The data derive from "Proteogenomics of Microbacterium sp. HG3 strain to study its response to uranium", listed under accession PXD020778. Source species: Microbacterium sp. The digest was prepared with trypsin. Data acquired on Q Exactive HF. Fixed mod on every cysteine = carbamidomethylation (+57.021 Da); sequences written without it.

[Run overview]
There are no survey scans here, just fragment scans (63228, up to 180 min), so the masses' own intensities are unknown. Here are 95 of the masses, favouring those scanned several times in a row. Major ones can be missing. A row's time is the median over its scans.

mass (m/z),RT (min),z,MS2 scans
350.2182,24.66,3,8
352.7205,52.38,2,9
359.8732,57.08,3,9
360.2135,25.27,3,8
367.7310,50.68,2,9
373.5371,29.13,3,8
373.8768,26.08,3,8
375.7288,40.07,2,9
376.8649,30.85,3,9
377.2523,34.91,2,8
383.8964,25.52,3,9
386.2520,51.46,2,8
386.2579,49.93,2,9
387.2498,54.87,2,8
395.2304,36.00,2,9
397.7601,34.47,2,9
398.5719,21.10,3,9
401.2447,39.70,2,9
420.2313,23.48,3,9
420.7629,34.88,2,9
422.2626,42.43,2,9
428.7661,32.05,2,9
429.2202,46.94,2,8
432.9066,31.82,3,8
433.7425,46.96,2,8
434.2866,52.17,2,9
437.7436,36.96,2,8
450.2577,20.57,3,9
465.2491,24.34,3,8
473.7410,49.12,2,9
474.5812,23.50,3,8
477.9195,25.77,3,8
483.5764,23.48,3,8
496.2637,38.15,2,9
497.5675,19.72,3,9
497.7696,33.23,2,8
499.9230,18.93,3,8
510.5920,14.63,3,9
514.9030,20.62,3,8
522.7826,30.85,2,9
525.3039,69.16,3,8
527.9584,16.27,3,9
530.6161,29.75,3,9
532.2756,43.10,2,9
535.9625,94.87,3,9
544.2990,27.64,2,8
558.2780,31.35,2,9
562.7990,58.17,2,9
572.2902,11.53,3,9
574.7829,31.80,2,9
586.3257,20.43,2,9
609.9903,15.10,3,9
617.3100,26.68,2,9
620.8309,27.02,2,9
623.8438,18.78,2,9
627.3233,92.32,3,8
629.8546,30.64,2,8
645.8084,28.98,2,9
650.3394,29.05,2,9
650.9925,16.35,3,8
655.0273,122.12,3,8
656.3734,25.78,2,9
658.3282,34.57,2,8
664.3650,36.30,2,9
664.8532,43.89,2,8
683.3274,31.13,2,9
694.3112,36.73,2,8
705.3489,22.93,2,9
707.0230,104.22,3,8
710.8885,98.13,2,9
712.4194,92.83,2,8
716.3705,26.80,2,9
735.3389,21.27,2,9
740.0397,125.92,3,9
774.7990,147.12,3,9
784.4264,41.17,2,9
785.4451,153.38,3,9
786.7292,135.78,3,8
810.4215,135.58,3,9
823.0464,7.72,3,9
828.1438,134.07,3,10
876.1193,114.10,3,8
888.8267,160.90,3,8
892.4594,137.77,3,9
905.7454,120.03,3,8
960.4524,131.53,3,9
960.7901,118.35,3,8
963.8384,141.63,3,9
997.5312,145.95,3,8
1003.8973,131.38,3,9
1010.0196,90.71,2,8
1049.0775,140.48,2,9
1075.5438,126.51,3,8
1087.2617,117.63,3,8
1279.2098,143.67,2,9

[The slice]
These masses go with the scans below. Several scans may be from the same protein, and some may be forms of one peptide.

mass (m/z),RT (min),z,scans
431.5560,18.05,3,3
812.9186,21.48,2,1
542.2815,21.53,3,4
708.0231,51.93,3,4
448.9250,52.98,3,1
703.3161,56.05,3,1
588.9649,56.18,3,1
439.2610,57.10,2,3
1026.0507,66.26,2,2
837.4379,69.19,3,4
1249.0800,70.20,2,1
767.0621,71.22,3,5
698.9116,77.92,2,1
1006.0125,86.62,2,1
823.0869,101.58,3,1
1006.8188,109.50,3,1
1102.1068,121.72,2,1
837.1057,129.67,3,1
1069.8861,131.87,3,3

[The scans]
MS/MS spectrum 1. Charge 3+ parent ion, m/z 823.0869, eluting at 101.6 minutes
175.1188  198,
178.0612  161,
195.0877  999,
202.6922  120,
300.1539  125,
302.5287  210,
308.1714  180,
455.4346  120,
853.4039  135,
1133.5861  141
Best match: GHLTDDTLVATVM(+15.99)SNLGLHVAMR (0.40) or GHLTDDTLVATVMSNLGLHVAM(+15.99)R (0.20)
These differ only in where the modification sits.
Source protein: Phosphoglucosamine mutase (glmM, A0ACD4B8E3, Microbacterium maritypicum), if the peptide is right
Peak labels (first sequence):
175.1188 y1
195.0877 b2
308.1714 b3
853.4039 b8

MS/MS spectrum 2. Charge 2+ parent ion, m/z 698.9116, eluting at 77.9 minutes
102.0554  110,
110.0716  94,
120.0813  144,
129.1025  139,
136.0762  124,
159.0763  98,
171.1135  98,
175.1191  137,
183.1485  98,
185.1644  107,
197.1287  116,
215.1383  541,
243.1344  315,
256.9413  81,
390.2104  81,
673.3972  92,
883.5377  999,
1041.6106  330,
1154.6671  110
Best match: EILGTPIAVIGASR (0.90)
Source protein: Hydroxyacid dehydrogenase (PWF71_00850, A0AAJ6ANL4, Microbacterium maritypicum)
Peak labels:
102.0554 a1
159.0763 internal-GT
171.1135 internal-LG
175.1191 y1
215.1383 a2
243.1344 b2
390.2104 y4
673.3972 y7
883.5377 y9
1041.6106 y11

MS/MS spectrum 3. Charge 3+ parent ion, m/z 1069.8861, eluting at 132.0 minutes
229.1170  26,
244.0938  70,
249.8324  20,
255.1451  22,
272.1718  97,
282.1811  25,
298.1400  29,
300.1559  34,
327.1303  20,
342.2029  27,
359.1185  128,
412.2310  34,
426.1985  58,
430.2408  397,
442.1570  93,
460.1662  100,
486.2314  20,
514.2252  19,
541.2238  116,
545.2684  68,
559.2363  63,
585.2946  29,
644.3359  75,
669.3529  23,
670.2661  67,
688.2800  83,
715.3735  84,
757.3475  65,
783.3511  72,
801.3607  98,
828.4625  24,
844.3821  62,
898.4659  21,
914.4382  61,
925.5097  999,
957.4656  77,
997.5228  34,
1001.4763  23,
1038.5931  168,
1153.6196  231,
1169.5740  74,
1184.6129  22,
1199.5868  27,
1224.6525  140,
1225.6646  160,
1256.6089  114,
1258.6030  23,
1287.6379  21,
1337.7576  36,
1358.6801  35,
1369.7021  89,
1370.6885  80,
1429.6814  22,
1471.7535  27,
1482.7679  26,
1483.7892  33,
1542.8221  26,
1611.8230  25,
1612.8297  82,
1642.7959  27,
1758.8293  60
Best match: DGADTVELLSGDVRDVDLLADIPLAVDGTPR (0.99)
Peak labels:
229.1170 internal-VE
244.0938 b3
255.1451 y2-NH3
272.1718 y2
282.1811 internal-PLA
300.1559 internal-LAD
342.2029 internal-VEL
359.1185 b4
412.2310 y4-H2O
430.2408 y4
442.1570 b5-H2O
460.1662 b5
486.2314 internal-DVRD
541.2238 b6-H2O
545.2684 y5
559.2363 b6
644.3359 y6
670.2661 b7-H2O
688.2800 b7
715.3735 y7
783.3511 b8-H2O
801.3607 b8
828.4625 y8
914.4382 b9
925.5097 y9
1001.4763 b10
1038.5931 y10
1153.6196 y11
1224.6525 y12
1225.6646 y12 M+1
1337.7576 y13
1482.7679 y28++
1642.7959 b16

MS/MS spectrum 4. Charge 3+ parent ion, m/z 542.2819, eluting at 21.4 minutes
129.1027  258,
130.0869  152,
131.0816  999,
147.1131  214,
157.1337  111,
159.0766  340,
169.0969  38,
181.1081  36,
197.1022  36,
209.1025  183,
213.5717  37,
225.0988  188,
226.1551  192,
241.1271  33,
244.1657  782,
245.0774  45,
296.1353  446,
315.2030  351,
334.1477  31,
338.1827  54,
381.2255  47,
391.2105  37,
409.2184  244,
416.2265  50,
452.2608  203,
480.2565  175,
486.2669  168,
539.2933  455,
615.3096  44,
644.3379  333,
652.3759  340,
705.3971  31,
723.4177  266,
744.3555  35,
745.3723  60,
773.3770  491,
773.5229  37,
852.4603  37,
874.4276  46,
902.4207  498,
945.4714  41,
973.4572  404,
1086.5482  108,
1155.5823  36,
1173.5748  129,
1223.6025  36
Best match: SATRIDEEALSHAPK (0.99)
Peak labels:
129.1027 y1-H2O
130.0869 y1-NH3
131.0816 a2
147.1131 y1
159.0766 b2
169.0969 internal-AP
181.1081 internal-HA-CO
197.1022 internal-SH-CO
209.1025 internal-HA
225.0988 internal-SH
226.1551 y2-H2O
244.1657 y2
245.0774 internal-DE
296.1353 internal-SHA
315.2030 y3
338.1827 internal-LSH
409.2184 internal-ALSH
416.2265 b4
452.2608 y4
486.2669 internal-TRID
539.2933 y5
644.3379 b6
652.3759 y6
705.3971 y7-H2O
723.4177 y7
773.3770 b7
852.4603 y8
874.4276 a8
902.4207 b8
973.4572 b9
1086.5482 b10
1173.5748 b11

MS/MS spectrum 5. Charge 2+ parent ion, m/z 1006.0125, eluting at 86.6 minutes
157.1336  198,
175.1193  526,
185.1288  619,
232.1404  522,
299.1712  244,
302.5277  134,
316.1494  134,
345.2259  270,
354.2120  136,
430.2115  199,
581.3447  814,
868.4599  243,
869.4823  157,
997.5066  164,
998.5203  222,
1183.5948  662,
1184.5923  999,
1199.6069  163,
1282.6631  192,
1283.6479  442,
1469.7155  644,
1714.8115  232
Best match: IAIGGMGEVWEATDHVIGR (0.99)
Source protein: non-specific serine/threonine protein kinase (MLI01_01250, A0A4Y4B424, Microbacterium maritypicum)
Peak labels:
157.1336 a2
175.1193 y1
185.1288 b2
232.1404 y2
299.1712 internal-AIGG
345.2259 y3
581.3447 y5
868.4599 y8
997.5066 y9
1183.5948 y10
1282.6631 y11

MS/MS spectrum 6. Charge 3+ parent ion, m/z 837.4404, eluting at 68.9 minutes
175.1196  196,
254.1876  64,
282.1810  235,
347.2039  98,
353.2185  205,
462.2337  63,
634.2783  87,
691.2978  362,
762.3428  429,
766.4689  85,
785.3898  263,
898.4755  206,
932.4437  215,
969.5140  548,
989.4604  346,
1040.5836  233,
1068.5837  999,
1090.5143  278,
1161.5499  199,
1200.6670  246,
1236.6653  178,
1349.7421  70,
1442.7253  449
Best match: RGDLNSAAIAVPAIATGGIAGGDDATR (0.99)
Source protein: non-specific serine/threonine protein kinase (MLI01_01250, A0A4Y4B424, Microbacterium maritypicum)
Peak labels:
175.1196 y1
282.1810 internal-PAI
347.2039 y3
353.2185 internal-PAIA
462.2337 y4
634.2783 y6
691.2978 y7
762.3428 y8
785.3898 b8
898.4755 b9
932.4437 y10
969.5140 b10
989.4604 y11
1040.5836 a11
1068.5837 b11
1090.5143 y12
1161.5499 y13
1236.6653 b13
1349.7421 b14
1442.7253 y16

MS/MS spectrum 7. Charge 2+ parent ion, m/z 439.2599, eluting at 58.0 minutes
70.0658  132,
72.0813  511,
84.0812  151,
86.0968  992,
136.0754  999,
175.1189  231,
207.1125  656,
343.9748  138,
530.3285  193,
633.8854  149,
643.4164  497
Best match: AYLELIR (0.80) or AYIEILR (0.15)
Leucine and isoleucine cannot be told apart here.
Source protein: Hydroxyacid dehydrogenase (PWF71_00850, A0AAJ6ANL4, Microbacterium maritypicum)
Peak labels (first sequence):
86.0968 imm. L/I
136.0754 imm. Y
175.1189 y1
207.1125 a2
530.3285 y4
643.4164 y5

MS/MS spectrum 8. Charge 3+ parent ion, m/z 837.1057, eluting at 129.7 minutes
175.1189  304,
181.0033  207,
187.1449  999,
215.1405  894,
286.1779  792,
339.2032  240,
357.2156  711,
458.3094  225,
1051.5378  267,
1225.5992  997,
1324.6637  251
Best match: TIAAIPEATAVFVSSDEMAFGLIR (0.90)
Source protein: LacI family DNA-binding transcriptional regulator (NMQ05_02065, A0ACD4B7T4, Microbacterium maritypicum)
Peak labels:
175.1189 y1
187.1449 a2
215.1405 b2
286.1779 b3
339.2032 b4-H2O
357.2156 b4
458.3094 y4
1051.5378 y9
1225.5992 y11
1324.6637 y12

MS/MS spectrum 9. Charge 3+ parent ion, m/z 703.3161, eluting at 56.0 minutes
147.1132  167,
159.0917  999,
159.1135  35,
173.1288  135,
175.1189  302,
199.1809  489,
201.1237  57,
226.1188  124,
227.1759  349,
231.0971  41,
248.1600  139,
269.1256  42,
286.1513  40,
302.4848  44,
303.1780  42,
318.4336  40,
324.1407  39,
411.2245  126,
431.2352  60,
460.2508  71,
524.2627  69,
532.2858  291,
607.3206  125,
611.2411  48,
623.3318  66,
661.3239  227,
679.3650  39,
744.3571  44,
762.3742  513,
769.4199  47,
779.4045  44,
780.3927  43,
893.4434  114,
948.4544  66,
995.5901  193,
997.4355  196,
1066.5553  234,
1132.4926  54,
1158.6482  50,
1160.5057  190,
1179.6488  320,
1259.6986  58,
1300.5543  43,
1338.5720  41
Best match: TVWHVSGDDYWTETQQR (0.90)
Source protein: LacI family DNA-binding transcriptional regulator (NMQ05_02065, A0ACD4B7T4, Microbacterium maritypicum)
Peak labels:
159.0917 imm. W
173.1288 a2
175.1189 y1
201.1237 b2
231.0971 internal-TE
286.1513 y2-NH3
303.1780 y2
431.2352 y3
524.2627 b4
532.2858 y4
623.3318 b5
661.3239 y5
744.3571 y6-H2O
762.3742 y6
948.4544 y7
997.4355 b9
1160.5057 b10

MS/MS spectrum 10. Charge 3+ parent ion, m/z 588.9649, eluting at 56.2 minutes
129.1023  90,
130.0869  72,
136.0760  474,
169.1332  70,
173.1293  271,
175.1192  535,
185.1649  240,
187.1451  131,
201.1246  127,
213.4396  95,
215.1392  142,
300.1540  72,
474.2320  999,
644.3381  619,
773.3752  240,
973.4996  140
Best match: LTYAGNTASLEGLPSDR (0.90)
Peak labels:
136.0760 imm. Y
173.1293 internal-SL-CO
175.1192 y1
187.1451 a2
201.1246 internal-SL
215.1392 b2
300.1540 internal-LEG
474.2320 y4
644.3381 y6
773.3752 y7
973.4996 y9

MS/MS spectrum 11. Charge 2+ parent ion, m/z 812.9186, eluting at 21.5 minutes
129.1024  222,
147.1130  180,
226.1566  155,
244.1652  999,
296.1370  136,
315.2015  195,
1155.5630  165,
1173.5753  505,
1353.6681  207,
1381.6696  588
The same neutral mass as scan 4, in a different charge state and at about the same time. The peaks in common include that scan's b11, y1, y2 and y3.
Best match: SATRIDEEALSHAPK (0.90)
Peak labels:
129.1024 y1-H2O
147.1130 y1
226.1566 y2-H2O
244.1652 y2
296.1370 internal-SHA
315.2015 y3
1155.5630 b11-H2O
1173.5753 b11
1353.6681 a13
1381.6696 b13

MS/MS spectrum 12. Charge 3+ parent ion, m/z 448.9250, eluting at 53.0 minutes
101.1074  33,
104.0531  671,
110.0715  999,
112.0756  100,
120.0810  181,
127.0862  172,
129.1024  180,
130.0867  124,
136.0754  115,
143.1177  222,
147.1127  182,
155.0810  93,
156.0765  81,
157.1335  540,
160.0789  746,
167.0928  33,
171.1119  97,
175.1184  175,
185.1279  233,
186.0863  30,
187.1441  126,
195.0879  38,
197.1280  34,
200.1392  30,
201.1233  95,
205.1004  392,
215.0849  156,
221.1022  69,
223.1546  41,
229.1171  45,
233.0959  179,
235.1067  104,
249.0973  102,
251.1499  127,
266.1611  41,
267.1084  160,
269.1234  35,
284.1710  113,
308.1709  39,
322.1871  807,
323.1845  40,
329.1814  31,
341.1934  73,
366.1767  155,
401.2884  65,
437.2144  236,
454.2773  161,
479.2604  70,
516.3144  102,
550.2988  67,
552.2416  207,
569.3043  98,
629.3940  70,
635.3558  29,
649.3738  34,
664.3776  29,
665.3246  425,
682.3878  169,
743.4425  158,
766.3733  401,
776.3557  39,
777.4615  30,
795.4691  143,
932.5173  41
Best match: LAVEHLLDLGHK (0.99)
Source protein: LacI family DNA-binding transcriptional regulator (NMQ05_02065, A0ACD4B7T4, Microbacterium maritypicum)
Peak labels:
101.1074 imm. K
110.0715 imm. H
129.1024 y1-H2O
130.0867 y1-NH3
147.1127 y1
157.1335 a2
185.1279 b2
266.1611 y2-H2O
284.1710 y2
308.1709 internal-LGH
323.1845 y3-H2O
341.1934 y3
366.1767 internal-VEH
437.2144 internal-AVEH
454.2773 y4
479.2604 internal-VEHL
550.2988 b5
569.3043 y5
664.3776 y6-H2O
682.3878 y6
777.4615 y7-H2O
795.4691 y7
Apparently also in the isolation window: GPNIDLLR, charge 2, m/z 449.26; its peaks: b2 155.0810, y1 175.1184, b3 269.1234, y3 401.2884, y4 516.3144, y5 629.3940, y6 743.4425

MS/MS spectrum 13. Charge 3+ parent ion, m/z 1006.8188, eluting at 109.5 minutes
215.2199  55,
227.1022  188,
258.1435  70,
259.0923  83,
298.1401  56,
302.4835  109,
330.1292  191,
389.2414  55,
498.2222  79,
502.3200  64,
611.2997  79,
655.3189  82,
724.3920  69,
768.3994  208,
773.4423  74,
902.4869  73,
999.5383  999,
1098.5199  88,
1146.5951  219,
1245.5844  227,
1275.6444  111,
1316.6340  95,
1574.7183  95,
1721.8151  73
Best match: unassigned

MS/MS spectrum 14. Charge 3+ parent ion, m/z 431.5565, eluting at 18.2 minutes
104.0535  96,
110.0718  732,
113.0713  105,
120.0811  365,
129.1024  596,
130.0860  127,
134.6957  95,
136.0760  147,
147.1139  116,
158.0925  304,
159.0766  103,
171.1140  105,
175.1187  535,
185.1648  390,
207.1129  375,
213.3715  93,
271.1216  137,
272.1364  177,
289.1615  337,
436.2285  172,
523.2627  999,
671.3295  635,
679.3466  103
Best match: MRPTQGVSFGGR (0.99)
Source protein: non-specific serine/threonine protein kinase (MLI01_01250, A0A4Y4B424, Microbacterium maritypicum)
Peak labels:
104.0535 imm. M
120.0811 imm. F
158.0925 y1-NH3
175.1187 y1
271.1216 b2-NH3
272.1364 y3-NH3
289.1615 y3
436.2285 y4
523.2627 y5
671.3295 b6
679.3466 y7

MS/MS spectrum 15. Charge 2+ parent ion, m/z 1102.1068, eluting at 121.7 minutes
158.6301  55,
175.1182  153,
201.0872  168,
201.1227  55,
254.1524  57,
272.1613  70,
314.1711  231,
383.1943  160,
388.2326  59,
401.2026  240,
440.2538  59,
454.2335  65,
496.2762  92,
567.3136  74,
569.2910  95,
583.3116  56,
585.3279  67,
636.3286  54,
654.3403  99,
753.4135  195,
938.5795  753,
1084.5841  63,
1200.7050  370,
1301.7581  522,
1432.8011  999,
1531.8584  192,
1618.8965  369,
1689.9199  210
Best match: SIAELASVMTVYPQVLINVR (0.99)
Source protein: Phosphoglucosamine mutase (glmM, A0ACD4B8E3, Microbacterium maritypicum)
Peak labels:
175.1182 y1
201.0872 internal-AE
201.1227 b2
254.1524 b3-H2O
272.1613 b3
314.1711 internal-IAE
383.1943 b4-H2O
388.2326 y3
401.2026 b4
496.2762 b5-H2O
567.3136 b6-H2O
585.3279 b6
654.3403 b7-H2O
753.4135 b8-H2O
938.5795 y8
1084.5841 b11-H2O
1200.7050 y10
1301.7581 y11
1432.8011 y12
1531.8584 y13
1618.8965 y14
1689.9199 y15

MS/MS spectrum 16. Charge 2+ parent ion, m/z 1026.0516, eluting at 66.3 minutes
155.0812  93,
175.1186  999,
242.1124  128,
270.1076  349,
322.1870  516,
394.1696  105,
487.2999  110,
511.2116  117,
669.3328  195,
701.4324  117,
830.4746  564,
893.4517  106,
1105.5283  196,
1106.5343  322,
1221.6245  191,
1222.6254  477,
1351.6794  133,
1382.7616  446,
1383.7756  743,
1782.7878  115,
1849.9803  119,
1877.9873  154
Best match: FTYTRPIVAGDELTAQLR (0.90)
Source protein: UPF0336 protein PWF71_13570 (PWF71_13570, A0AAJ5SML1, Microbacterium maritypicum)
Peak labels:
175.1186 y1
394.1696 b3-H2O
487.2999 y4
669.3328 b5
701.4324 y6
830.4746 y7
1221.6245 b11
1382.7616 y13
1383.7756 y13 M+1

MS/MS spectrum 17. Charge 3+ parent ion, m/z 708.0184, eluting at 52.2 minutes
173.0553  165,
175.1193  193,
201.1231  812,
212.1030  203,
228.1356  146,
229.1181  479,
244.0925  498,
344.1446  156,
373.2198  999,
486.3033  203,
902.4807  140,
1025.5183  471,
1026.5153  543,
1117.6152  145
Best match: VEDGAVGGQANVWSEHLPTR (0.90)
Peak labels:
173.0553 internal-DG
175.1193 y1
201.1231 a2
228.1356 internal-GAV
229.1181 b2
244.0925 internal-DGA
344.1446 b3
373.2198 y3
486.3033 y4
1025.5183 y8
1026.5153 y8 M+1

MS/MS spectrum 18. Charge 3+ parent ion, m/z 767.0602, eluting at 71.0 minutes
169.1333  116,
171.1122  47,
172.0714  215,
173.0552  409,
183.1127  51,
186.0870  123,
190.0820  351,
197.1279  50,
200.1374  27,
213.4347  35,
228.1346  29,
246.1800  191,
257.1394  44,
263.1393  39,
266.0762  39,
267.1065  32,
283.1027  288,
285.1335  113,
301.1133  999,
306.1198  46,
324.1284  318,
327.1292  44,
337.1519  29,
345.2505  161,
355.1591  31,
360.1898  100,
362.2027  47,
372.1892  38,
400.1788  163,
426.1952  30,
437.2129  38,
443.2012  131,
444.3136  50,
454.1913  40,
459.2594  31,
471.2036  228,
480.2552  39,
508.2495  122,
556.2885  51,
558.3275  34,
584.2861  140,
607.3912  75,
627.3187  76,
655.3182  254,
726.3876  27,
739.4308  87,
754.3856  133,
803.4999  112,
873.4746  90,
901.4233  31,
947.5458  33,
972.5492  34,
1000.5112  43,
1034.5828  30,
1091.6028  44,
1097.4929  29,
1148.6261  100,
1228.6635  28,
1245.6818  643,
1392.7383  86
Best match: DGQVALGEHFPGGSGSPVYVVVK (0.99)
Peak labels:
169.1333 internal-PV-CO
171.1122 internal-VA
173.0552 b2
186.0870 internal-GQ
197.1279 internal-PV
200.1374 internal-QV-CO
228.1346 internal-QV
246.1800 y2
257.1394 internal-HF-CO
263.1393 internal-VY
267.1065 internal-EH
283.1027 b3-H2O
285.1335 internal-HF
301.1133 b3
306.1198 internal-GEH-H2O
324.1284 internal-GEH
345.2505 y3
360.1898 internal-PVY
362.2027 internal-VYV
372.1892 a4
400.1788 b4
437.2129 internal-LGEH
444.3136 y4
454.1913 b5-NH3
459.2594 internal-PVYV
558.3275 internal-PVYVV
803.4999 y7
947.5458 y9
1034.5828 y10
1091.6028 y11
1148.6261 y12
1228.6635 y13-NH3
1245.6818 y13
1392.7383 y14

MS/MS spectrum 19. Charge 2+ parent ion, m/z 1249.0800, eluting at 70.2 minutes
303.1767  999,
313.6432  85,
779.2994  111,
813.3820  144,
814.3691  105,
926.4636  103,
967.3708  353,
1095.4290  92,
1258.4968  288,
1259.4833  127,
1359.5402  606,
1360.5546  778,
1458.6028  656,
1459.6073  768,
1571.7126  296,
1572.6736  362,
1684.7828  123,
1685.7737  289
Best match: IADAEGQQLIVTYQGMCSGGDQR (0.90)
Source protein: non-specific serine/threonine protein kinase (MLI01_01250, A0A4Y4B424, Microbacterium maritypicum)
Peak labels:
303.1767 y2
779.2994 y7
813.3820 b8
926.4636 b9
967.3708 y9
1095.4290 y10
1258.4968 y11
1359.5402 y12
1360.5546 y12 M+1
1458.6028 y13
1459.6073 y13 M+1
1571.7126 y14
1684.7828 y15

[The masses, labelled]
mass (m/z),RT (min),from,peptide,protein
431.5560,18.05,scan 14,MRPTQGVSFGGR,non-specific serine/threonine protein kinase (A0A4Y4B424)
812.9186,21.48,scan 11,SATRIDEEALSHAPK,-
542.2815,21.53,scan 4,SATRIDEEALSHAPK,-
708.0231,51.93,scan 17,VEDGAVGGQANVWSEHLPTR,-
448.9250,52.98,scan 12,LAVEHLLDLGHK,LacI family DNA-binding transcriptional regulator (A0ACD4B7T4)
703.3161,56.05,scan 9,TVWHVSGDDYWTETQQR,LacI family DNA-binding transcriptional regulator (A0ACD4B7T4)
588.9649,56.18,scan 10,LTYAGNTASLEGLPSDR,-
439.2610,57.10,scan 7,AYLELIR (I or L uncertain),Hydroxyacid dehydrogenase (A0AAJ6ANL4)
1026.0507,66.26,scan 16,FTYTRPIVAGDELTAQLR,UPF0336 protein PWF71_13570 (A0AAJ5SML1)
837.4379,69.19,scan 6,RGDLNSAAIAVPAIATGGIAGGDDATR,non-specific serine/threonine protein kinase (A0A4Y4B424)
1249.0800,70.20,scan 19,IADAEGQQLIVTYQGMCSGGDQR,non-specific serine/threonine protein kinase (A0A4Y4B424)
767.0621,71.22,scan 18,DGQVALGEHFPGGSGSPVYVVVK,-
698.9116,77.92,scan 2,EILGTPIAVIGASR,Hydroxyacid dehydrogenase (A0AAJ6ANL4)
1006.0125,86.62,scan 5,IAIGGMGEVWEATDHVIGR,non-specific serine/threonine protein kinase (A0A4Y4B424)
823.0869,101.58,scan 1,GHLTDDTLVATVM(+15.99)SNLGLHVAMR (only a guess),"glmM, if the peptide is right"
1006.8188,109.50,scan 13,unassigned,-
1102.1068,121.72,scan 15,SIAELASVMTVYPQVLINVR,glmM
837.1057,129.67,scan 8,TIAAIPEATAVFVSSDEMAFGLIR,LacI family DNA-binding transcriptional regulator (A0ACD4B7T4)
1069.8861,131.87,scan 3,DGADTVELLSGDVRDVDLLADIPLAVDGTPR,-

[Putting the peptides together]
- Scans 2 and 7: 2 peptides of Hydroxyacid dehydrogenase (PWF71_00850, A0AAJ6ANL4, Microbacterium maritypicum). These scans cover residues 154-167 and 171-177 of its 337 residues.
- Scans 5, 6, 14 and 19: 4 peptides of non-specific serine/threonine protein kinase (MLI01_01250, A0A4Y4B424, Microbacterium maritypicum). These scans cover residues 1-12, 19-37, 271-297 and 529-551 of its 578 residues.
- Scans 8, 9 and 12: 3 peptides of LacI family DNA-binding transcriptional regulator (NMQ05_02065, A0ACD4B7T4, Microbacterium maritypicum). These scans cover residues 177-205 and 239-262 of its 344 residues.